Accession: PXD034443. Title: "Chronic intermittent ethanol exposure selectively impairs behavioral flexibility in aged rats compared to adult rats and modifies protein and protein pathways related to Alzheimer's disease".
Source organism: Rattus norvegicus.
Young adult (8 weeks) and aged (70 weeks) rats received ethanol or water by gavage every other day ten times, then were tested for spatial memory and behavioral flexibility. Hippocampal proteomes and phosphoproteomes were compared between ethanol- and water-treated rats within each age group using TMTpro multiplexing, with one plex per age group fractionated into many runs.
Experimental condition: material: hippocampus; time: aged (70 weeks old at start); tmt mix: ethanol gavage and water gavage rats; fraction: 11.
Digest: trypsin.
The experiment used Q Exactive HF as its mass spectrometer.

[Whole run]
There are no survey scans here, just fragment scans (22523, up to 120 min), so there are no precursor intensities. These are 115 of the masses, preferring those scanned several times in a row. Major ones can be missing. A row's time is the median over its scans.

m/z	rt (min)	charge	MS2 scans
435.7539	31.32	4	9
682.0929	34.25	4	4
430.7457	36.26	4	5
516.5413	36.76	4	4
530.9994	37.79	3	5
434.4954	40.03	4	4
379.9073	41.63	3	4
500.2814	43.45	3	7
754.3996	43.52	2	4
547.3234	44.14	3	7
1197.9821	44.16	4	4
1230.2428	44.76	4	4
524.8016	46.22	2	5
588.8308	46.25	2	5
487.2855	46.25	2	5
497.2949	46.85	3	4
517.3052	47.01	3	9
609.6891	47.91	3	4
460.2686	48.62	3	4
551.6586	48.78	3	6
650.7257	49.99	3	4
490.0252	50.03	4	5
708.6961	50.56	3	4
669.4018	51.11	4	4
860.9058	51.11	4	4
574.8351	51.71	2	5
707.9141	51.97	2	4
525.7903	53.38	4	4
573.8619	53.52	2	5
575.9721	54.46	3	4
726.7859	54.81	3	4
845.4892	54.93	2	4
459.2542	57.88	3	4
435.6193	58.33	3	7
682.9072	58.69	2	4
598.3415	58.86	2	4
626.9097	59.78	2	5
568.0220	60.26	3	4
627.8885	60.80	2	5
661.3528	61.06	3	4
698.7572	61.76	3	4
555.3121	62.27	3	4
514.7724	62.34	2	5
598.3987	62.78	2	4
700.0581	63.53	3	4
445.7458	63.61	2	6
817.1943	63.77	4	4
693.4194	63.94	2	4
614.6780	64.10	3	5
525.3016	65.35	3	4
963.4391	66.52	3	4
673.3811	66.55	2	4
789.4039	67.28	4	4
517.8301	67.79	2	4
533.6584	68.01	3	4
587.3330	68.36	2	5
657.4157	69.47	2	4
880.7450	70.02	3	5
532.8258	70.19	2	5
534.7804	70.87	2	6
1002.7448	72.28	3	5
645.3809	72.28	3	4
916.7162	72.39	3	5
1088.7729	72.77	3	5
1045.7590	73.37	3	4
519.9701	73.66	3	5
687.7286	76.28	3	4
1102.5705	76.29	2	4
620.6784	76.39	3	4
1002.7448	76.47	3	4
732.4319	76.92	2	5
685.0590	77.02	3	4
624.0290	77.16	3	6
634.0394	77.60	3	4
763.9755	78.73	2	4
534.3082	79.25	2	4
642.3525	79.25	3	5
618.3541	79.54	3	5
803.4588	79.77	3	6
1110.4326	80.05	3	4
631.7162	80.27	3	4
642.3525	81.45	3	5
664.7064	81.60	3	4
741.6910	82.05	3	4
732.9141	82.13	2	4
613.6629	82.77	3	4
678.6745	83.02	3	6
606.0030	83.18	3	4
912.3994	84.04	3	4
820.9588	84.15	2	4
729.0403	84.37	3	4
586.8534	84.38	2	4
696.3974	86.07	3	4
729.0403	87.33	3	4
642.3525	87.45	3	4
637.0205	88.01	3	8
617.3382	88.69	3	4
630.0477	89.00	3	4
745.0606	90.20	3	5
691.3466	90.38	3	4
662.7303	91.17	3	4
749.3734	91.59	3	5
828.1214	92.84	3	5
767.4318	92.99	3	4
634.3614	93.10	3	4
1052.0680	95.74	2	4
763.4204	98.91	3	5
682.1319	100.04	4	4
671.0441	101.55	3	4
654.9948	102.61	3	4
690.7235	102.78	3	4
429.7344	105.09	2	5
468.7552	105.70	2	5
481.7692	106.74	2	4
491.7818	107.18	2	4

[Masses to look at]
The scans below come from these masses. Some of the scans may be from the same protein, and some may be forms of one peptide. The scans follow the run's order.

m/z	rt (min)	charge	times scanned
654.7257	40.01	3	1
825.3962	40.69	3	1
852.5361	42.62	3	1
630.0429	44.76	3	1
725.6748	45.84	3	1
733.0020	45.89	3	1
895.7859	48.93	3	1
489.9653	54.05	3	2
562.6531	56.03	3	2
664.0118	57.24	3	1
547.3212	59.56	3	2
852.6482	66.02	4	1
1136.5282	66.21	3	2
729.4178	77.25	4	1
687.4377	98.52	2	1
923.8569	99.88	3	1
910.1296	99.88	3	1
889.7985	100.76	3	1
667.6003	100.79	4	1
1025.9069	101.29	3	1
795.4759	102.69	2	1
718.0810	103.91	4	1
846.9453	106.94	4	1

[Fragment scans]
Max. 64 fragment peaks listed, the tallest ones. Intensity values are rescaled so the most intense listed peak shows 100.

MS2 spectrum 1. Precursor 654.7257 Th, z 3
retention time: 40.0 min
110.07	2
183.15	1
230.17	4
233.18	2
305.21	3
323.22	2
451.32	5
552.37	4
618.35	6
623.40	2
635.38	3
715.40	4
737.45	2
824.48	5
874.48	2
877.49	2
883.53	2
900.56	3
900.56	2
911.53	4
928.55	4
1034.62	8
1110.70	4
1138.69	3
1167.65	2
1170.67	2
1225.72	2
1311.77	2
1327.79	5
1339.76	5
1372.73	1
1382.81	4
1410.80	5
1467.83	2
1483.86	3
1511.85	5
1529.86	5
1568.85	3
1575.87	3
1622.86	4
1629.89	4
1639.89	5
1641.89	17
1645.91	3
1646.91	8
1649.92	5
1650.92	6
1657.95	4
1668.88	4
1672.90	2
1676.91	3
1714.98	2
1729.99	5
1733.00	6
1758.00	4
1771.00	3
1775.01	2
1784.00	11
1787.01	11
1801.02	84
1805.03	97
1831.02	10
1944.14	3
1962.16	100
Top candidate: [TMTpro]-SSRPPVPISNATK[TMTpro]
Match confidence: 0.90
Source protein: Calmodulin-regulated spectrin-associated protein 1 (Camsap1, D3Z8E6)
Interpreted peaks:
intact tag	305.21
y_1	451.32
y_2	552.37
b_3-NH3	618.35
y_3	623.40
b_3	635.38
b_4-NH3	715.40
y_4	737.45
y_5	824.48
a_6	900.56
b_6-NH3	911.53
b_6	928.55
y_7	1034.62
a_8	1110.70
b_8	1138.69
b_9	1225.72
a_10	1311.77
y_10	1327.79
b_10	1339.76
a_11	1382.81
b_11	1410.80
a_12	1483.86
b_12	1511.85
parent	1962.16

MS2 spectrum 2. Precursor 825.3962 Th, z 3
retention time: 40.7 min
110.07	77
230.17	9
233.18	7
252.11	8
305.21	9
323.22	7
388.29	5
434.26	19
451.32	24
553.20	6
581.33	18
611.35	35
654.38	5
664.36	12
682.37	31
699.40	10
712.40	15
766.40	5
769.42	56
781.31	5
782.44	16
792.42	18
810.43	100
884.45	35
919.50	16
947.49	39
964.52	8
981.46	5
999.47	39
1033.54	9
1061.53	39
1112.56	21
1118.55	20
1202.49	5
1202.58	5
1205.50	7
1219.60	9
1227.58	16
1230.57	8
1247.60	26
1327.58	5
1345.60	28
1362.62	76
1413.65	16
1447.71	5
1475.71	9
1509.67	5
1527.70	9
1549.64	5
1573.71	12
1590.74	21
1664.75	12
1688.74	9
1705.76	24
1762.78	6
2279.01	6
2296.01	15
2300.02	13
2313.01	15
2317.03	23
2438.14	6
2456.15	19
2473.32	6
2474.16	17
Top candidate: [TMTpro]-EFTQHNGEDLDDGTC[Carbamidomethyl]K[TMTpro]
Match confidence: 0.99
Source protein: Calmodulin-regulated spectrin-associated protein 1 (Camsap1, D3Z8E6)
Interpreted peaks:
imm(H)	110.07
int. HN	252.11
intact tag	305.21
b_1	434.26
y_1	451.32
b_2	581.33
y_2	611.35
a_3	654.38
b_3-H2O	664.36
b_3	682.37
y_3	712.40
y_4	769.42
a_4	782.44
b_4-H2O	792.42
b_4	810.43
y_5	884.45
a_5	919.50
b_5	947.49
y_6-H2O	981.46
y_6	999.47
a_6	1033.54
b_6	1061.53
y_7	1112.56
b_7	1118.55
a_8	1219.60
y_8	1227.58
b_8-NH3	1230.57
b_8	1247.60
b_9-NH3	1345.60
b_9	1362.62
y_10	1413.65
a_10	1447.71
b_10	1475.71
y_11-H2O	1509.67
y_11	1527.70
b_11-NH3	1573.71
b_11	1590.74
y_12	1664.75
b_12-NH3	1688.74
b_12	1705.76
b_13	1762.78
parent	2474.16

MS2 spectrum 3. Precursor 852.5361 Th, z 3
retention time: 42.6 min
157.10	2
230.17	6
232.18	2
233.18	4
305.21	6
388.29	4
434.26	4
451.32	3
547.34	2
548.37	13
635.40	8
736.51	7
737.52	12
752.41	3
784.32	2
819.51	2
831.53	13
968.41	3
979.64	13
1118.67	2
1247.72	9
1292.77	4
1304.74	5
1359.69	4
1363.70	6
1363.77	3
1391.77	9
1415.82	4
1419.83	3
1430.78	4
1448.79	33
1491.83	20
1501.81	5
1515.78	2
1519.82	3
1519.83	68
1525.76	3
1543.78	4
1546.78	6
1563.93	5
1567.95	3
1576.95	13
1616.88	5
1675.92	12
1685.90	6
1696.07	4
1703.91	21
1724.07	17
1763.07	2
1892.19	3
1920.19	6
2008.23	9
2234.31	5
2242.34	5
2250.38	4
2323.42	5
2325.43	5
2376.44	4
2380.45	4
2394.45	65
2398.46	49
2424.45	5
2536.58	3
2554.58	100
Top candidate: [TMTpro]-EIK[TMTpro]PSEK[TMTpro]PVSPK[TMTpro]
Match confidence: 0.90
Source protein: Rho guanine nucleotide exchange factor 7 (Arhgef7, O55043)
Interpreted peaks:
intact tag	305.21
b_1	434.26
y_1	451.32
b_2	547.34
y_2	548.37
y_3	635.40
y_5	831.53
b_3	979.64
b_6	1292.77
y_9	1576.95
b_10	2008.23

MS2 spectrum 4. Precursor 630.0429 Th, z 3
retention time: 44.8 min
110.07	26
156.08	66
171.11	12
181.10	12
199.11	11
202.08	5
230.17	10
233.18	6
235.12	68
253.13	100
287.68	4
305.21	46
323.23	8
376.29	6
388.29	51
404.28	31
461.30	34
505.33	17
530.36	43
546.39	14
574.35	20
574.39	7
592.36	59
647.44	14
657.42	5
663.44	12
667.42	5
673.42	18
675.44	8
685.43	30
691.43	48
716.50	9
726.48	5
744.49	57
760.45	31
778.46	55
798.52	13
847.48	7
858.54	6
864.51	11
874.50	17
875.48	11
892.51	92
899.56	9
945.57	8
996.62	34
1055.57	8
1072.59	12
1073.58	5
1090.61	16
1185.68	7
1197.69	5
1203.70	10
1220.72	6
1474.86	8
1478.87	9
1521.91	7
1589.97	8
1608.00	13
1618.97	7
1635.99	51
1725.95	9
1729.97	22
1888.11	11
Top candidate: [TMTpro]-VTSVSNPTIK[TMTpro]PH
Match confidence: 0.99
Source protein: Rho guanine nucleotide exchange factor 7 (Arhgef7, O55043)
Interpreted peaks:
imm(H)	110.07
y_1	156.08
int. PT-CO	171.11
int. PT-H2O	181.10
int. PT	199.11
int. SN	202.08
y_2-H2O	235.12
y_2	253.13
intact tag	305.21
a_1	376.29
b_1	404.28
b_2	505.33
int. K[TMTpro]P	530.36
int. IK[TMTpro]	546.39
b_3-H2O	574.35
b_3	592.36
int. TIK[TMTpro]	647.44
a_4	663.44
y_3-H2O	667.42
b_4-H2O	673.42
y_3	685.43
b_4	691.43
int. PTIK[TMTpro]	744.49
b_5-H2O	760.45
b_5	778.46
y_4	798.52
a_6	864.51
b_6-H2O	874.50
b_6-NH3	875.48
b_6	892.51
y_5	899.56
y_6	996.62
b_8-H2O	1072.59
b_8-NH3	1073.58
b_8	1090.61
b_9-H2O	1185.68
y_8	1197.69
b_9	1203.70
a_10	1608.00
b_10-NH3	1618.97
b_10	1635.99
parent	1888.11

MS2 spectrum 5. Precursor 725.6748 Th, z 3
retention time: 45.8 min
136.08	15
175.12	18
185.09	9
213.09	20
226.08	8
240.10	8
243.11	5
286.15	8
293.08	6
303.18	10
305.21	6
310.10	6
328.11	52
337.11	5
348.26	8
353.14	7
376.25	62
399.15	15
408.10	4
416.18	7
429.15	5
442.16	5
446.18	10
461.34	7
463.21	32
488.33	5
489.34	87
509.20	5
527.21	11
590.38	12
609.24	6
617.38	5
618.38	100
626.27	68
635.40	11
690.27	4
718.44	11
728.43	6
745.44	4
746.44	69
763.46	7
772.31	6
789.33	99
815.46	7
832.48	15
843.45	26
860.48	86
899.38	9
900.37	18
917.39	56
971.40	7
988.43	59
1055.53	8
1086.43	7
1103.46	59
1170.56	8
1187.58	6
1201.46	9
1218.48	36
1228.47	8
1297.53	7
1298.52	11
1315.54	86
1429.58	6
Top candidate: [TMTpro]-ALEQNPDDAQYYC[Carbamidomethyl]QR
Match confidence: 0.99
Source protein: Protein SGT1 homolog (Sugt1, B0BN85)
Interpreted peaks:
imm(Y)	136.08
y_1	175.12
int. PD-CO	185.09
int. PD	213.09
int. QN	243.11
y_2-NH3	286.15
y_2	303.18
intact tag	305.21
int. PDD	328.11
a_1	348.26
b_1	376.25
int. PDDA	399.15
int. NPDD	442.16
y_3-NH3	446.18
a_2	461.34
y_3	463.21
b_2	489.34
int. PDDAQ	527.21
a_3	590.38
y_4-NH3	609.24
b_3	618.38
y_4	626.27
int. PDDAQY	690.27
a_4	718.44
b_4-H2O	728.43
b_4	746.44
y_5-NH3	772.31
y_5	789.33
a_5	832.48
b_5-NH3	843.45
b_5	860.48
y_6-NH3	900.37
y_6	917.39
y_7-NH3	971.40
y_7	988.43
b_7-NH3	1055.53
y_8-NH3	1086.43
y_8	1103.46
b_8-NH3	1170.56
b_8	1187.58
y_9-NH3	1201.46
y_9	1218.48
y_10-H2O	1297.53
y_10-NH3	1298.52
y_10	1315.54
y_11	1429.58

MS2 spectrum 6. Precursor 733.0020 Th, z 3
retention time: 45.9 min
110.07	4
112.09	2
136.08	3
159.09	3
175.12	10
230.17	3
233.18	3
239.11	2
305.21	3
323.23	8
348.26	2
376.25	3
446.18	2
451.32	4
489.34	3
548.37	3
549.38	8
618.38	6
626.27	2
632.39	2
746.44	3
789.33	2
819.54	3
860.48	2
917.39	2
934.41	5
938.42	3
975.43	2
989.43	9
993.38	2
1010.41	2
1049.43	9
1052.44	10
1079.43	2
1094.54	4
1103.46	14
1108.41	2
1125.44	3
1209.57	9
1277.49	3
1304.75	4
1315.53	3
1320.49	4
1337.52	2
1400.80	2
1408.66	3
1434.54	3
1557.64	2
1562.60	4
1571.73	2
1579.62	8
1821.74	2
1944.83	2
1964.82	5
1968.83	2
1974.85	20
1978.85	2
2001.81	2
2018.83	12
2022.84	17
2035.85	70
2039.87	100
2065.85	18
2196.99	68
Relative to scan 5, this peptide measures about 21.98 Da heavier. Recurring here: scan 5's b_3, b_4, b_5, y_1, y_4, y_5, y_6 and y_8. Moved by the same mass: scan 5's b_8 to 1209.57, y_10 to 1337.52.
Top candidate: [TMTpro]-ALEQNPDDAQYYC[Carbamidomethyl]QR plus a sodium ion in place of a proton (+21.982 Da), site not determined
Match confidence: 0.90
Source protein: Protein SGT1 homolog (Sugt1, B0BN85)
Interpreted peaks:
imm(R-NH3)	112.09
imm(Y)	136.08
y_1	175.12
intact tag	305.21
a_1	348.26
b_1	376.25
y_3-NH3	446.18
b_2	489.34
b_3	618.38
y_4	626.27
b_4	746.44
y_5	789.33
b_5	860.48
y_6	917.39
b_7	1094.54
y_8	1103.46
b_8	1209.57
y_10-NH3	1320.49
y_10	1337.52
b_10	1408.66
y_11-NH3	1434.54
y_12-NH3	1562.60
b_11	1571.73
y_12	1579.62
y_14	1821.74
parent	2196.99

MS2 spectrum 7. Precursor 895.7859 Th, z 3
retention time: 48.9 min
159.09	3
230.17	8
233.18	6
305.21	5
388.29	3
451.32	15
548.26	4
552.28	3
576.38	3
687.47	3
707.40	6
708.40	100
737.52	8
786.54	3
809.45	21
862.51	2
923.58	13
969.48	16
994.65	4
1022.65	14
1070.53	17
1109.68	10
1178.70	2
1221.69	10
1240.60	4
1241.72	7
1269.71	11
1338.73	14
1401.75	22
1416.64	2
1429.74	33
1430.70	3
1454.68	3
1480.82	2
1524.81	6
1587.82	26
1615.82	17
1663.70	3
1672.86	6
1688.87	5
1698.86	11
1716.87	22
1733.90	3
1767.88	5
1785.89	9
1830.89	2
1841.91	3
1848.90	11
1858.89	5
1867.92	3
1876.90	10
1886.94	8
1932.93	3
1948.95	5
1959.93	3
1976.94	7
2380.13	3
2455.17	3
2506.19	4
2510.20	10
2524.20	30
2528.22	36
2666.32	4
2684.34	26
Top candidate: [TMTpro]-K[TMTpro]GEVSC[Carbamidomethyl]C[Carbamidomethyl]WTC[Carbamidomethyl]TPC[Carbamidomethyl]K[TMTpro]
Match confidence: 0.99
Source protein: Metabotropic glutamate receptor 5 (Grm5, P31424)
Interpreted peaks:
imm(W)	159.09
intact tag	305.21
y_1	451.32
y_3	708.40
b_1	737.52
y_4	809.45
b_3	923.58
y_5	969.48
a_4	994.65
b_4	1022.65
y_6	1070.53
b_5	1109.68
a_6	1241.72
b_6	1269.71
a_7	1401.75
y_8	1416.64
b_7	1429.74
a_8	1587.82
b_8	1615.82
y_10	1663.70
a_9	1688.87
b_9-H2O	1698.86
b_9	1716.87
a_10	1848.90
b_10-H2O	1858.89
b_10	1876.90
b_11-H2O	1959.93

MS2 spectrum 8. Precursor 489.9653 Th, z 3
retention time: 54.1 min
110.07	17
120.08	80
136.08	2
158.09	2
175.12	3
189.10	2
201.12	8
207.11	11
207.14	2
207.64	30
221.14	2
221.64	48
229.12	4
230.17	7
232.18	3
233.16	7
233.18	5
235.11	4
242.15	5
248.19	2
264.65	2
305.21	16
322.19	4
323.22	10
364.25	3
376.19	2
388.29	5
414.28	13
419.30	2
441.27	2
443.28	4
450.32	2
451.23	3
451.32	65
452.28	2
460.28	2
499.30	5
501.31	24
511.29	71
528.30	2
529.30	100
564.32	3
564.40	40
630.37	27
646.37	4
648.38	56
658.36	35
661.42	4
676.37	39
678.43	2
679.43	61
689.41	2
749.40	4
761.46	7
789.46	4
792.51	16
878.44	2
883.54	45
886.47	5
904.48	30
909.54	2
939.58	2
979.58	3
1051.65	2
Top candidate: [TMTpro]-HSFIDLK[TMTpro]
Match confidence: 0.50
Other possibilities: [TMTpro]-HSFLDLK[TMTpro] [0.50]
Source protein: Zinc finger FYVE domain-containing protein 26 (Zfyve26, D4A8G9)
Interpreted peaks, taking the likeliest candidate:
imm(H)	110.07
imm(F)	120.08
int. ID-CO	201.12
int. SF-CO	207.11
b_1^2	221.64
int. ID	229.12
int. SF	235.11
intact tag	305.21
int. FID	376.19
a_1	414.28
y_1	451.32
a_2	501.31
b_2-H2O	511.29
b_2	529.30
y_2	564.40
a_3	648.38
b_3-H2O	658.36
y_3-H2O	661.42
b_3	676.37
y_3	679.43
a_4	761.46
b_4	789.46
y_4	792.51
b_5-H2O	886.47
b_5	904.48
y_5	939.58

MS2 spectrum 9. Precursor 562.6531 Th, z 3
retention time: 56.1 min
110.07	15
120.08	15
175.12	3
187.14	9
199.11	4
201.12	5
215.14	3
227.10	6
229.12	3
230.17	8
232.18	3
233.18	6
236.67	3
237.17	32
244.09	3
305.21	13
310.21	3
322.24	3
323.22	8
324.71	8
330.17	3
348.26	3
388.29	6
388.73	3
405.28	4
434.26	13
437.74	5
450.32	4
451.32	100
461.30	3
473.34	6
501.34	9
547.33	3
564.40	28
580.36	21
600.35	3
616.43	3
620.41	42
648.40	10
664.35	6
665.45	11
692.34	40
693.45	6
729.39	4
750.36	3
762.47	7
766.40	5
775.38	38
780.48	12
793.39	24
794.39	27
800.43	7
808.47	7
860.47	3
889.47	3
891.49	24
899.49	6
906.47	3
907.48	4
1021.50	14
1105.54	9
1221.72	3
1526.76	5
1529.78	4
Top candidate: [TMTpro]-EEETLDTIK[TMTpro]
Match confidence: 0.99
Source protein: RNA helicase (Ddx19a, A0A8J8Y6U2)
Interpreted peaks:
int. TL-CO	187.14
int. LD-CO	201.12
int. TL	215.14
int. LD	229.12
intact tag	305.21
int. TLD	330.17
b_1	434.26
y_1	451.32
y_2	564.40
a_3	664.35
y_3	665.45
b_3	692.34
y_4-H2O	762.47
b_4-H2O	775.38
y_4	780.48
b_4	793.39
b_5	906.47
b_6	1021.50

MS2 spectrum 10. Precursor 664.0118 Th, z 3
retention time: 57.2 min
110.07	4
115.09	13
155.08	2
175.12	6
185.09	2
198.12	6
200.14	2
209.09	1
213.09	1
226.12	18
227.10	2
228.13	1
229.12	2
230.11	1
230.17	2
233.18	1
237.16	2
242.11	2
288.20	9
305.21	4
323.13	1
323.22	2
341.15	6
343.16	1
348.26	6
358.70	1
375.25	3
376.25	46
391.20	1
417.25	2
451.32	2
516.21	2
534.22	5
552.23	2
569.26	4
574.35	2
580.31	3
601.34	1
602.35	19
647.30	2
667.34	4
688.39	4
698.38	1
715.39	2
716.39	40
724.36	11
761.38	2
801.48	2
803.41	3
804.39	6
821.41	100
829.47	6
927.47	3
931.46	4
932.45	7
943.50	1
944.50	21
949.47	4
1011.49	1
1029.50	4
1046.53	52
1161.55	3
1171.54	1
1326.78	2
Top candidate: [TMTpro]-APENIDPQPGSYEIR
Match confidence: 0.99
Source protein: Heme-binding protein 2 (Hebp2, A6JPA3)
Interpreted peaks:
int. PG	155.08
y_1	175.12
int. DP-CO	185.09
int. PQ-CO	198.12
int. NI-CO	200.14
int. PE-H2O	209.09
int. DP	213.09
int. PQ	226.12
int. PE	227.10
int. NI	228.13
int. ID	229.12
int. PGS	242.11
y_2	288.20
intact tag	305.21
int. PEN-H2O	323.13
int. PEN	341.15
int. NID	343.16
a_1	348.26
b_1	376.25
y_3	417.25
int. PGSYE	534.22
int. PENID	569.26
a_3	574.35
y_4	580.31
b_3	602.35
int. PGSYEI	647.30
y_5	667.34
a_4	688.39
b_4-H2O	698.38
b_4	716.39
y_6	724.36
a_5	801.48
y_7-H2O	803.41
y_7-NH3	804.39
y_7	821.41
b_5	829.47
b_6-NH3	927.47
y_8-H2O	931.46
y_8-NH3	932.45
b_6	944.50
y_8	949.47
y_9-NH3	1029.50
y_9	1046.53
y_10	1161.55

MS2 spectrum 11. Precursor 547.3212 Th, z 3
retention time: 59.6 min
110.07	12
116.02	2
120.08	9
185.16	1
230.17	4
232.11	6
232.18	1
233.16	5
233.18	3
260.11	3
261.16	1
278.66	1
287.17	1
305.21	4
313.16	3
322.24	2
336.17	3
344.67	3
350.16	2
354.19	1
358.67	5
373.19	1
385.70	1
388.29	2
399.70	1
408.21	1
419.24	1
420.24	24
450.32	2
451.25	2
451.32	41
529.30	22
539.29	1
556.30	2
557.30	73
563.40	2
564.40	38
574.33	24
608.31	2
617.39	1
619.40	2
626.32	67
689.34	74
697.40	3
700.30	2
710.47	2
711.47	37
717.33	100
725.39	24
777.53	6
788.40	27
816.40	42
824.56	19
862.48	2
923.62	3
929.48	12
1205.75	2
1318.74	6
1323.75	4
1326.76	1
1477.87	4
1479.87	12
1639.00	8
Top candidate: [TMTpro]-DHC[Carbamidomethyl]VLFLK[TMTpro]
Match confidence: 0.99
Source protein: Prolyl endopeptidase-like (Prepl, Q5HZA6)
Interpreted peaks:
imm(H)	110.07
imm(F)	120.08
int. C[Carbamidomethyl]V-CO	232.11
int. LF-CO	233.16
int. C[Carbamidomethyl]V	260.11
int. LF	261.16
intact tag	305.21
b_3-H2O^2	350.16
int. C[Carbamidomethyl]VL	373.19
b_4-H2O^2	399.70
b_1	420.24
y_1	451.32
a_2	529.30
b_2-H2O	539.29
b_2	557.30
y_2	564.40
a_3	689.34
y_3	711.47
b_3	717.33
a_4	788.40
b_4	816.40
y_4	824.56
y_5	923.62
b_5	929.48

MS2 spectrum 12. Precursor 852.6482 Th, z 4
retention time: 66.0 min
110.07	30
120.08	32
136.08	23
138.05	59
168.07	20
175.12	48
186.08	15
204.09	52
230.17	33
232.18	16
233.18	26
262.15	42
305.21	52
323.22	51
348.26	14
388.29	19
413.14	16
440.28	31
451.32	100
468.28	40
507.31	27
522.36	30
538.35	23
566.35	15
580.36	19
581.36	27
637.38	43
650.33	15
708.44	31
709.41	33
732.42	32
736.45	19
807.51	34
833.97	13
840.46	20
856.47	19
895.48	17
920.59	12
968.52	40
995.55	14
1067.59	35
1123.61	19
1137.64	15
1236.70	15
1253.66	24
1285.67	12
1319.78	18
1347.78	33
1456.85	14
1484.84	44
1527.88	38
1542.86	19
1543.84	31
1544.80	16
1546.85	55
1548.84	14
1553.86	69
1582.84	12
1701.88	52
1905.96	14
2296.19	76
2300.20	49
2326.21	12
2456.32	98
Top candidate: [TMTpro]-TTPQYM[Oxidation]EGM[Oxidation]EQVFEQC[Carbamidomethyl]QQFEEK[TMTpro]
Match confidence: 0.90
Source protein: Protein kinase C and casein kinase substrate in neurons protein 1 (Pacsin1, Q9Z0W5)
Interpreted peaks:
imm(F)	120.08
imm(Y)	136.08
intact tag	305.21
y_1	451.32
b_2	507.31
y_2	580.36
b_4	732.42
y_4	856.47
b_5	895.48

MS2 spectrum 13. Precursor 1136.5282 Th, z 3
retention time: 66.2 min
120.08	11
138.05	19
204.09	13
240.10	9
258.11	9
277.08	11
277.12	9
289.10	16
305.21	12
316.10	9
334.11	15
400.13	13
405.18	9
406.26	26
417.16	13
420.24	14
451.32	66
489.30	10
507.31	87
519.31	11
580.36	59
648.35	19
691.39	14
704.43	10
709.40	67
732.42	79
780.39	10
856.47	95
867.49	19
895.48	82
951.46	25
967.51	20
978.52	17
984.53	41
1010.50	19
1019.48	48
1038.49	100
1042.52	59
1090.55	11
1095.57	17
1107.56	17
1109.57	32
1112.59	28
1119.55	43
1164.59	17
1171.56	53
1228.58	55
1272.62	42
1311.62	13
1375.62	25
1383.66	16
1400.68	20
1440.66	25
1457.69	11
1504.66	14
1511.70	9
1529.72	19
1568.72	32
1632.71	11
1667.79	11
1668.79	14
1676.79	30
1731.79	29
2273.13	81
Same neutral mass as scan 12, at another charge and at about the same time. Recurring here: that scan's b_2, b_4, b_5, y_1, y_2 and y_4.
Top candidate: [TMTpro]-TTPQYM[Oxidation]EGM[Oxidation]EQVFEQC[Carbamidomethyl]QQFEEK[TMTpro]
Match confidence: 0.99
Source protein: Protein kinase C and casein kinase substrate in neurons protein 1 (Pacsin1, Q9Z0W5)
Interpreted peaks:
imm(F)	120.08
int. EQ-H2O	240.10
int. EQ	258.11
int. M[Oxidation]E	277.08
int. FE	277.12
int. QC[Carbamidomethyl]	289.10
intact tag	305.21
int. M[Oxidation]EG-H2O	316.10
int. M[Oxidation]EG	334.11
int. FEQ	405.18
b_1	406.26
int. QC[Carbamidomethyl]Q	417.16
y_1	451.32
b_2-H2O	489.30
b_2	507.31
y_2	580.36
y_3-H2O	691.39
a_4	704.43
y_3	709.40
b_4	732.42
y_4	856.47
a_5	867.49
b_5	895.48
y_5-NH3	967.51
b_6-CH4SO	978.52
y_5	984.53
b_6	1042.52
y_6-NH3	1095.57
b_7-CH4SO	1107.56
y_6	1112.59
b_8-CH4SO	1164.59
b_7	1171.56
b_8	1228.58
y_7	1272.62
b_9-CH4SO	1311.62
b_9	1375.62
y_8-NH3	1383.66
y_8	1400.68
b_10-CH4SO	1440.66
b_10	1504.66
y_9-H2O	1511.70
y_9	1529.72
b_11-CH4SO	1568.72
b_11	1632.71
b_12-CH4SO	1667.79
b_12-CH4SO 13C	1668.79
y_10	1676.79
b_12	1731.79

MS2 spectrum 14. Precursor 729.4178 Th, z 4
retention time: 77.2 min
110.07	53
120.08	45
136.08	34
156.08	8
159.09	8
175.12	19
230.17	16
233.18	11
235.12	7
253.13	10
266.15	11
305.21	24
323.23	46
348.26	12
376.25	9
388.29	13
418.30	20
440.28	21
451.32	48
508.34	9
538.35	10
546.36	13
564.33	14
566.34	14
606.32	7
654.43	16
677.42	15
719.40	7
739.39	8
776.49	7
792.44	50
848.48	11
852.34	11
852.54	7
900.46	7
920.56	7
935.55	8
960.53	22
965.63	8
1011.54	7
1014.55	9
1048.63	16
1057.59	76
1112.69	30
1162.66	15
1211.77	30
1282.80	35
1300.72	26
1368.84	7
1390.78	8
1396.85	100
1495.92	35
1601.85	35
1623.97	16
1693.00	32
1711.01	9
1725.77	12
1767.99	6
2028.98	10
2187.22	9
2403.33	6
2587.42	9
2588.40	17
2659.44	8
Top candidate: [TMTpro]-K[TMTpro]DLFVANVQSFPPAPEDK[TMTpro]
Match confidence: 0.99
Source protein: Beta-arrestin-1 (Arrb1, P29066)
Interpreted peaks:
imm(F)	120.08
int. PPA	266.15
intact tag	305.21
y_1	451.32
y_2	566.34
y_4	792.44
b_2	852.54
y_6	960.53
b_3	965.63
y_7	1057.59
b_4	1112.69
b_5	1211.77
b_6	1282.80
a_7	1368.84
b_7	1396.85
b_8	1495.92
b_9	1623.97
b_10-H2O	1693.00
b_10	1711.01

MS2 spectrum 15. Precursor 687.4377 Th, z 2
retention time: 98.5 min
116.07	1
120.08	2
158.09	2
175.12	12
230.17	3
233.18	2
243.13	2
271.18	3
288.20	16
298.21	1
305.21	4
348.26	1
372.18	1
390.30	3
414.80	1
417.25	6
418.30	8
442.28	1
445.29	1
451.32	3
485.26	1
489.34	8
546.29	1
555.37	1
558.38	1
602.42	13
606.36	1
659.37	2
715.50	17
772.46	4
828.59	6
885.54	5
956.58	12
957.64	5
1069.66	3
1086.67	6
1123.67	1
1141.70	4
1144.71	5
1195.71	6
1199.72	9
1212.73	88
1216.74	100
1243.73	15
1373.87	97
Top candidate: [TMTpro]-LAIILEELR
Match confidence: 0.99
Source protein: Transmembrane and coiled-coil domain family 3 (Tmcc3, A0ABK0LNJ4)
Interpreted peaks:
y_1-NH3	158.09
y_1	175.12
y_2-NH3	271.18
y_2	288.20
int. AII	298.21
intact tag	305.21
int. LEE	372.18
a_1	390.30
y_3	417.25
b_1	418.30
int. ILEE	485.26
b_2	489.34
y_4	546.29
b_3	602.42
y_5	659.37
b_4	715.50
y_6	772.46
b_5	828.59
y_7	885.54
y_8	956.58
b_6	957.64
b_7	1086.67
parent	1373.87

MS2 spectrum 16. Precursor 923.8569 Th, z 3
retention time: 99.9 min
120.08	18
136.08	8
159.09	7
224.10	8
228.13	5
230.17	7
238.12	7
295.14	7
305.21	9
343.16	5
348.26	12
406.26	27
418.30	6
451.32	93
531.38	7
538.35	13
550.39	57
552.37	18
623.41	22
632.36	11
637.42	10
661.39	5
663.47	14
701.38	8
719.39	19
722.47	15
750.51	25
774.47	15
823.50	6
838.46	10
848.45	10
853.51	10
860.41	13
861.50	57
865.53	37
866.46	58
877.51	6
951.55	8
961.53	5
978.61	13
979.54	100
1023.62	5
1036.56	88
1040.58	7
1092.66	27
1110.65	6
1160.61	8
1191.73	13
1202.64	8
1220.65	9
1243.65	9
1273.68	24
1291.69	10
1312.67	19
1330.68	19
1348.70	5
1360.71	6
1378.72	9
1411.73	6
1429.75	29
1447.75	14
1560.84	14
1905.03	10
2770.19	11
Top candidate: [TMTpro]-TPESFLGPSASSLVNLDSLVK[TMTpro]
Match confidence: 0.99
Source protein: Epsin-3 (Epn3, Q4V882)
Interpreted peaks:
imm(F)	120.08
int. NL	228.13
intact tag	305.21
int. NLD	343.16
b_1	406.26
y_1	451.32
y_2	550.39
b_3	632.36
y_3	663.47
b_4-H2O	701.38
b_4	719.39
y_4	750.51
a_5	838.46
b_5-H2O	848.45
y_5	865.53
b_5	866.46
a_6	951.55
b_6-H2O	961.53
y_6	978.61
b_6	979.54
b_7	1036.56
y_7	1092.66
y_8	1191.73
b_9-H2O	1202.64
b_9	1220.65
b_10-H2O	1273.68
b_10	1291.69
b_11-H2O	1360.71
b_11	1378.72
b_12-H2O	1447.75
b_13-H2O	1560.84
b_16	1905.03
Probable second peptide in the scan: [TMTpro]-LISVC[Carbamidomethyl]YFESENDWWVSK[TMTpro] [z=3] - b_2 531.38, y_2 538.35, y_3 637.42, y_4 823.50, b_5 877.51, b_6 1040.58

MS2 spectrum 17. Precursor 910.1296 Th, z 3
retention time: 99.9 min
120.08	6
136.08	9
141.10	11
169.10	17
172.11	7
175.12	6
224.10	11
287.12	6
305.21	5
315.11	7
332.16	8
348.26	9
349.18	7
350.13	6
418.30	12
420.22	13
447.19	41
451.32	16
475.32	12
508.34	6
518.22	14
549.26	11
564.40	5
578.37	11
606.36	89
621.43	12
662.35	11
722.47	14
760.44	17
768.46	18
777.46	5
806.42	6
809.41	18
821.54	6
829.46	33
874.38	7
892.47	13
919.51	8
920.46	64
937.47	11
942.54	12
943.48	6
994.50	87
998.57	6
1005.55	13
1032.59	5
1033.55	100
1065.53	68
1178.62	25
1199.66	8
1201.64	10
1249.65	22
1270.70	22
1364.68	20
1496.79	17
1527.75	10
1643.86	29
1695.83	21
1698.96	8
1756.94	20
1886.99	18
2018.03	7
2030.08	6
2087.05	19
Top candidate: [TMTpro]-LGMPGC[Carbamidomethyl]LPAYDALAGQFIEASSR
Match confidence: 0.99
Source protein: Endoplasmic reticulum resident protein 29 (Erp29, P52555)
Interpreted peaks:
imm(F)	120.08
imm(Y)	136.08
int. PA-CO	141.10
int. PA	169.10
y_1	175.12
intact tag	305.21
int. PGC[Carbamidomethyl]	315.11
y_3-NH3	332.16
y_3	349.18
int. AYD	350.13
b_1	418.30
y_4	420.22
int. PAYD	447.19
b_2	475.32
int. PAYDA	518.22
y_5	549.26
a_3	578.37
b_3	606.36
y_6	662.35
b_5	760.44
y_7	809.41
a_6	892.47
b_6	920.46
y_8	937.47
y_9	994.50
a_7	1005.55
b_7	1033.55
y_10	1065.53
y_11	1178.62
b_9	1201.64
y_12	1249.65
y_14	1527.75
y_16	1695.83

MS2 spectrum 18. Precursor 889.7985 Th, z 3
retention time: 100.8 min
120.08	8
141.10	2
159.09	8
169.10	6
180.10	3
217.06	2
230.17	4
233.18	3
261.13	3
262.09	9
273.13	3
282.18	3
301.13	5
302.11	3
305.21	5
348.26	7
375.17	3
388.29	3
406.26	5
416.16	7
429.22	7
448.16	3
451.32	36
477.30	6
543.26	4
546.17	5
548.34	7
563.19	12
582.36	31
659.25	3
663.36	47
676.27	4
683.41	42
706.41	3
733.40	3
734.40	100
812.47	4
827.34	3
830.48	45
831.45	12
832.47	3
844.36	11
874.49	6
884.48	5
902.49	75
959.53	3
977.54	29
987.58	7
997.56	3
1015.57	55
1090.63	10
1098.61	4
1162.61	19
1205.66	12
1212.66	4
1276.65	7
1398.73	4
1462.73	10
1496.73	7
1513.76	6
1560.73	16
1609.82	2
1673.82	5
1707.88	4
Top candidate: [TMTpro]-TAADAPAIM[Oxidation]NWDLFFTMK[TMTpro]
Match confidence: 0.99
Source protein: Prolyl endopeptidase-like (Prepl, Q5HZA6)
Interpreted peaks:
imm(F)	120.08
int. AP-CO	141.10
imm(W)	159.09
int. AP	169.10
int. IM[Oxidation]	261.13
int. M[Oxidation]N	262.09
int. NW-CO	273.13
int. PAI	282.18
int. NW	301.13
int. WD	302.11
intact tag	305.21
int. IM[Oxidation]N	375.17
b_1	406.26
int. NWD	416.16
int. PAIM[Oxidation]	429.22
int. M[Oxidation]NW	448.16
y_1	451.32
b_2	477.30
int. PAIM[Oxidation]N	543.26
b_3	548.34
int. M[Oxidation]NWD	563.19
y_2	582.36
b_4	663.36
y_3	683.41
a_5	706.41
b_5	734.40
y_4-H2O	812.47
y_4	830.48
b_6	831.45
a_7	874.49
b_7-H2O	884.48
b_7	902.49
y_5-H2O	959.53
y_5	977.54
a_8	987.58
b_8-H2O	997.56
b_8	1015.57
y_6	1090.63
b_9-CH4SO	1098.61
b_9	1162.61
y_7	1205.66
b_10-CH4SO	1212.66
b_10	1276.65
b_11-CH4SO	1398.73
b_11	1462.73
b_12-CH4SO	1513.76
b_12-NH3	1560.73
b_13-NH3	1673.82

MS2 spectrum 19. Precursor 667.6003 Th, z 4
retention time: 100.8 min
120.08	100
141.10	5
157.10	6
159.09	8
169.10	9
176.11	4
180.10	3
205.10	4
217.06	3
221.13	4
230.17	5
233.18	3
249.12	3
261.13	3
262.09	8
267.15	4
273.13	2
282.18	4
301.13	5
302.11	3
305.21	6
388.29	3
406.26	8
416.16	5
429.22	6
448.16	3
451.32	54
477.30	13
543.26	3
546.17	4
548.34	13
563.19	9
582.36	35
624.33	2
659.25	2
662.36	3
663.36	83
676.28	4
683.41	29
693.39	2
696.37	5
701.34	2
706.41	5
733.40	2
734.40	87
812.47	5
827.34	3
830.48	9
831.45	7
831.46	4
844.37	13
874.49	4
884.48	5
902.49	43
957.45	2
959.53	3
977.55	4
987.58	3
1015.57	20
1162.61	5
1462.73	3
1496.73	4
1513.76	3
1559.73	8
The same neutral mass as scan 18, in a different charge state and at about the same time. Shared peaks include that scan's b_8, b_9, b_11, y_1, y_2, y_3, y_4 and y_5.
Top candidate: [TMTpro]-TAADAPAIM[Oxidation]NWDLFFTMK[TMTpro]
Match confidence: 0.99
Source protein: Prolyl endopeptidase-like (Prepl, Q5HZA6)
Interpreted peaks:
imm(F)	120.08
int. AP-CO	141.10
imm(W)	159.09
int. AP	169.10
int. FT-CO	221.13
int. FT	249.12
int. IM[Oxidation]	261.13
int. M[Oxidation]N	262.09
int. NW-CO	273.13
int. PAI	282.18
int. NW	301.13
int. WD	302.11
intact tag	305.21
b_1	406.26
int. NWD	416.16
int. PAIM[Oxidation]	429.22
int. M[Oxidation]NW	448.16
y_1	451.32
b_2	477.30
int. PAIM[Oxidation]N	543.26
b_3	548.34
int. M[Oxidation]NWD	563.19
y_2	582.36
b_4	663.36
y_3	683.41
y_8^2	696.37
a_5	706.41
b_5	734.40
y_4-H2O	812.47
y_4	830.48
b_6	831.45
a_7	874.49
b_7-H2O	884.48
b_7	902.49
y_5-H2O	959.53
y_5	977.55
a_8	987.58
b_8	1015.57
b_9	1162.61
b_11	1462.73
b_12-CH4SO	1513.76

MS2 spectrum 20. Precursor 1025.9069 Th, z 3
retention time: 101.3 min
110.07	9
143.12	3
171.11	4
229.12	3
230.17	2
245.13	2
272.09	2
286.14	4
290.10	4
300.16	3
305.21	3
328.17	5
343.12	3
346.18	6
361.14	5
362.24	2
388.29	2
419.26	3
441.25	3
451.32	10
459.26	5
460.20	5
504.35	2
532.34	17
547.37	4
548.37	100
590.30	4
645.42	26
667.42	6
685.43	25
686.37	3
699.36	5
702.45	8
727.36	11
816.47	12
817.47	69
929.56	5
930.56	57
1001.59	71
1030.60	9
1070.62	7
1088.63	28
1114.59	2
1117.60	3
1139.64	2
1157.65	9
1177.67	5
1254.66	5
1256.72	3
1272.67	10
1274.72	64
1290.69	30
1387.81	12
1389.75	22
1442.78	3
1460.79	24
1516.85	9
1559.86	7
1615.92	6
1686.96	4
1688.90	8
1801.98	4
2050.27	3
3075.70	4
Top candidate: [TMTpro]-GGLLGDLASSDVAVELPFTLMHPK[TMTpro]
Match confidence: 0.99
Source protein: Beta-arrestin-1 (Arrb1, P29066)
Interpreted peaks:
imm(H)	110.07
int. GL-CO	143.12
int. GL	171.11
int. DL	229.12
int. PF	245.13
int. SSD-H2O	272.09
int. LGD	286.14
int. SSD	290.10
int. DLA	300.16
intact tag	305.21
int. PFT-H2O	328.17
int. PFT	346.18
int. ASSD	361.14
b_1	362.24
b_2	419.26
y_1	451.32
int. LPFT	459.26
a_3	504.35
b_3	532.34
y_2	548.37
int. PFTLM	590.30
b_4	645.42
y_3-H2O	667.42
y_3	685.43
b_5	702.45
int. PFTLMH	727.36
y_4	816.47
b_6	817.47
y_5	929.56
b_7	930.56
b_8	1001.59
y_6	1030.60
b_9-H2O	1070.62
b_9	1088.63
b_10-H2O	1157.65
y_7	1177.67
y_8-H2O	1256.72
y_8	1274.72
b_11	1290.69
y_9	1387.81
b_12	1389.75
b_13-H2O	1442.78
b_13	1460.79
y_10	1516.85
b_14	1559.86
y_11	1615.92
y_12	1686.96
b_15	1688.90
b_16	1801.98
parent	3075.70

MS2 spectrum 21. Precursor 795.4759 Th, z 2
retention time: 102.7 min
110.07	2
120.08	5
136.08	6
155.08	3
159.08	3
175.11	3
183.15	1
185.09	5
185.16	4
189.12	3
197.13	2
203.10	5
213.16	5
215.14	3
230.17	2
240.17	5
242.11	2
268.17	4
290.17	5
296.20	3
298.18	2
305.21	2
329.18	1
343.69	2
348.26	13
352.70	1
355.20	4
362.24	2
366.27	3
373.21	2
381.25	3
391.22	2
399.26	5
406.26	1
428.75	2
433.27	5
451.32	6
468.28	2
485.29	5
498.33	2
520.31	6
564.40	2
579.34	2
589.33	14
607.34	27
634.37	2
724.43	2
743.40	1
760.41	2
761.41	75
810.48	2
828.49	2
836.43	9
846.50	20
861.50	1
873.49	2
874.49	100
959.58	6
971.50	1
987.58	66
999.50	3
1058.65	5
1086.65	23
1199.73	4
Top candidate: [TMTpro]-GASSPGILVLTTGL
Match confidence: 0.99
Source protein: Rho guanine nucleotide exchange factor 7 (Arhgef7, O55043)
Interpreted peaks:
int. PG	155.08
int. AS	159.08
int. TT-CO	175.11
int. SP	185.09
int. LV-CO	185.16
y_2	189.12
int. LT-H2O	197.13
int. TT	203.10
int. LV	213.16
int. LT	215.14
int. SPG	242.11
int. PGI	268.17
y_3	290.17
intact tag	305.21
int. SPGI	355.20
b_1	362.24
y_4-H2O	373.21
int. PGIL	381.25
y_4	391.22
b_2	433.27
b_3	520.31
a_4	579.34
b_4-H2O	589.33
b_4	607.34
b_6-H2O	743.40
b_6	761.41
a_7	846.50
b_7	874.49
a_8	959.58
b_8	987.58
a_9	1058.65
b_9	1086.65
b_10	1199.73

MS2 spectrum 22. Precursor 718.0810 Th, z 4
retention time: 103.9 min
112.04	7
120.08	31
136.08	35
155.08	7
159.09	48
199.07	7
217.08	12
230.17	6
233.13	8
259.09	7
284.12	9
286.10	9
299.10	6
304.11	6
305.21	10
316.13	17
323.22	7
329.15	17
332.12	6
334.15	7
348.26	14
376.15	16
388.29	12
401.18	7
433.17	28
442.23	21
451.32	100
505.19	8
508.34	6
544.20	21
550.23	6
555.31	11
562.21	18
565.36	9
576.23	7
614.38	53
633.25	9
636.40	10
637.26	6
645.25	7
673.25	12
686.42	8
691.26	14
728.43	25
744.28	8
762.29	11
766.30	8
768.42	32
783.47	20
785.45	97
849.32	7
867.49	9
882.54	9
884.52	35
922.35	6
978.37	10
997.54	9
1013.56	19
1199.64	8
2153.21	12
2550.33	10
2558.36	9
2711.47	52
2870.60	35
Top candidate: [Acetyl]-SGPYDEASEEITDSFWEVGNYK[TMTpro]
Match confidence: 0.99
Source protein: Protein kinase C and casein kinase substrate in neurons protein 1 (Pacsin1, Q9Z0W5)
Interpreted peaks:
imm(F)	120.08
imm(Y)	136.08
int. GP	155.08
imm(W)	159.09
int. SE-H2O	199.07
int. SE	217.08
int. EE	259.09
b_3	284.12
int. TDS-H2O	286.10
int. TDS	304.11
intact tag	305.21
int. WE	316.13
int. FW	334.15
int. PYD	376.15
int. GPYD	433.17
y_1	451.32
int. PYDE	505.19
b_5-H2O	544.20
int. SFWE	550.23
b_5	562.21
int. PYDEA	576.23
y_2	614.38
b_6-H2O	673.25
b_6	691.26
y_3	728.43
b_7-H2O	744.28
b_7	762.29
y_4-NH3	768.42
y_4	785.45
b_8	849.32
y_5-NH3	867.49
y_5	884.52
b_9	978.37
y_6	1013.56
y_7	1199.64

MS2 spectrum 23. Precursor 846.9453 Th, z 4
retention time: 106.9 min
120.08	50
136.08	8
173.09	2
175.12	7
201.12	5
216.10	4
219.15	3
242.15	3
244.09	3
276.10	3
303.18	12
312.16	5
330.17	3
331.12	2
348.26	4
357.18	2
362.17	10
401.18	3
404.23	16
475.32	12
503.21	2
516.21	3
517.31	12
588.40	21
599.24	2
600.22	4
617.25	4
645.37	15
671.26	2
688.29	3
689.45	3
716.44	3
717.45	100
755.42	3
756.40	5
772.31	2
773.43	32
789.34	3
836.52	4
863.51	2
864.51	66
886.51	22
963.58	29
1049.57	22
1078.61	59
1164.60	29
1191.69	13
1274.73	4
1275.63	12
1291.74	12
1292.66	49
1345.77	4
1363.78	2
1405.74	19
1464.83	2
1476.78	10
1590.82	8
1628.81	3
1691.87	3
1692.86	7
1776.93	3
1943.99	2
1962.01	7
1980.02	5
Top candidate: [TMTpro]-GLLEFVDITATNN[Deamidated]TNAIQDYLQQLTGAR
Match confidence: 0.45
Other possibilities: [TMTpro]-GLLEFVDITATN[Deamidated]NTNAIQDYLQQLTGAR [0.40]; [TMTpro]-GLLEFVDITATNNTN[Deamidated]AIQDYLQQLTGAR [0.05]
Source protein: Glutaredoxin-1 (Glrx, Q9ESH6)
Interpreted peaks, taking the likeliest candidate:
imm(F)	120.08
imm(Y)	136.08
int. TA	173.09
y_1	175.12
int. TN	216.10
int. IQ	242.15
int. QD	244.09
y_3	303.18
int. DIT-H2O	312.16
int. DIT	330.17
int. TNN[Deamidated]	331.12
int. IQD	357.18
int. FVD	362.17
y_4	404.23
b_2	475.32
y_5	517.31
b_3	588.40
y_6	645.37
a_4	689.45
b_4	717.45
y_7-H2O	755.42
y_7-NH3	756.40
y_7	773.43
a_5	836.52
b_5	864.51
y_8	886.51
b_6	963.58
y_9	1049.57
b_7	1078.61
y_10	1164.60
b_8	1191.69
b_9-H2O	1274.73
y_11-NH3	1275.63
y_11	1292.66
b_10-H2O	1345.77
b_10	1363.78
y_12	1405.74
b_11	1464.83
y_13	1476.78
y_14	1590.82
y_15	1691.87
b_14-H2O	1776.93
b_16-H2O	1962.01
b_16	1980.02

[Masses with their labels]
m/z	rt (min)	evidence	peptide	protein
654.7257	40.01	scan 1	[TMTpro]-SSRPPVPISNATK[TMTpro]	Camsap1
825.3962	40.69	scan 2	[TMTpro]-EFTQHNGEDLDDGTC[Carbamidomethyl]K[TMTpro]	Camsap1
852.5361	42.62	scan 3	[TMTpro]-EIK[TMTpro]PSEK[TMTpro]PVSPK[TMTpro]	Arhgef7
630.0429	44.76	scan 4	[TMTpro]-VTSVSNPTIK[TMTpro]PH	Arhgef7
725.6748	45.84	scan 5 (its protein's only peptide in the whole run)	[TMTpro]-ALEQNPDDAQYYC[Carbamidomethyl]QR	Sugt1 (rests on one peptide)
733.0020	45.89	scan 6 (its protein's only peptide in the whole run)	[TMTpro]-ALEQNPDDAQYYC[Carbamidomethyl]QR, carrying a sodium ion in place of a proton (+21.982 Da) at an undetermined site	Sugt1 (rests on one peptide)
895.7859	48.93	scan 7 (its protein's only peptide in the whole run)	[TMTpro]-K[TMTpro]GEVSC[Carbamidomethyl]C[Carbamidomethyl]WTC[Carbamidomethyl]TPC[Carbamidomethyl]K[TMTpro]	Grm5 (rests on one peptide)
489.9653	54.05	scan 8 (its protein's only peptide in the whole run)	[TMTpro]-HSFIDLK[TMTpro] (I or L uncertain)	Zfyve26 (rests on one peptide)
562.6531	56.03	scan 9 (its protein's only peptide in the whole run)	[TMTpro]-EEETLDTIK[TMTpro]	Ddx19a (rests on one peptide)
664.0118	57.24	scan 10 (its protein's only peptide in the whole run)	[TMTpro]-APENIDPQPGSYEIR	Hebp2 (rests on one peptide)
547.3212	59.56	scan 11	[TMTpro]-DHC[Carbamidomethyl]VLFLK[TMTpro]	Prepl
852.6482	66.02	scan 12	[TMTpro]-TTPQYM[Oxidation]EGM[Oxidation]EQVFEQC[Carbamidomethyl]QQFEEK[TMTpro]	Pacsin1
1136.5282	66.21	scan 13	[TMTpro]-TTPQYM[Oxidation]EGM[Oxidation]EQVFEQC[Carbamidomethyl]QQFEEK[TMTpro]	Pacsin1
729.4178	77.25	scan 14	[TMTpro]-K[TMTpro]DLFVANVQSFPPAPEDK[TMTpro]	Arrb1
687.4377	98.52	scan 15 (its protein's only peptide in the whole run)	[TMTpro]-LAIILEELR	Tmcc3 (rests on one peptide)
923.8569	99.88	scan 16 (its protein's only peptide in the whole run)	[TMTpro]-TPESFLGPSASSLVNLDSLVK[TMTpro]	Epn3 (rests on one peptide)
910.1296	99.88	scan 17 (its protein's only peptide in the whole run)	[TMTpro]-LGMPGC[Carbamidomethyl]LPAYDALAGQFIEASSR	Erp29 (rests on one peptide)
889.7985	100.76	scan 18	[TMTpro]-TAADAPAIM[Oxidation]NWDLFFTMK[TMTpro]	Prepl
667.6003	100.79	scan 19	[TMTpro]-TAADAPAIM[Oxidation]NWDLFFTMK[TMTpro]	Prepl
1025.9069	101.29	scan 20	[TMTpro]-GGLLGDLASSDVAVELPFTLMHPK[TMTpro]	Arrb1
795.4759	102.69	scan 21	[TMTpro]-GASSPGILVLTTGL	Arhgef7
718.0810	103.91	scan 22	[Acetyl]-SGPYDEASEEITDSFWEVGNYK[TMTpro]	Pacsin1
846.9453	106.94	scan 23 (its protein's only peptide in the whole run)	[TMTpro]-GLLEFVDITATNN[Deamidated]TNAIQDYLQQLTGAR (uncertain)	Glrx (rests on one peptide)

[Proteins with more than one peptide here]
- Scans 1 and 2: 2 peptides of Calmodulin-regulated spectrin-associated protein 1 (Camsap1, D3Z8E6). These scans cover residues 376-388 and 956-971 of its 1604 residues.
- Scans 3, 4 and 21: 3 peptides of Rho guanine nucleotide exchange factor 7 (Arhgef7, O55043). These scans cover residues 62-73, 212-225 and 401-412 of its 646 residues.
- Scans 11, 18 and 19: 2 peptides of Prolyl endopeptidase-like (Prepl, Q5HZA6). These scans cover residues 326-343 and 356-363 of its 726 residues.
- Scans 12, 13 and 22: 2 peptides of Protein kinase C and casein kinase substrate in neurons protein 1 (Pacsin1, Q9Z0W5). These scans cover residues 2-23 and 216-237 of its 441 residues.
- Scans 14 and 20: 2 peptides of Beta-arrestin-1 (Arrb1, P29066). These scans cover residues 77-94 and 332-355 of its 418 residues.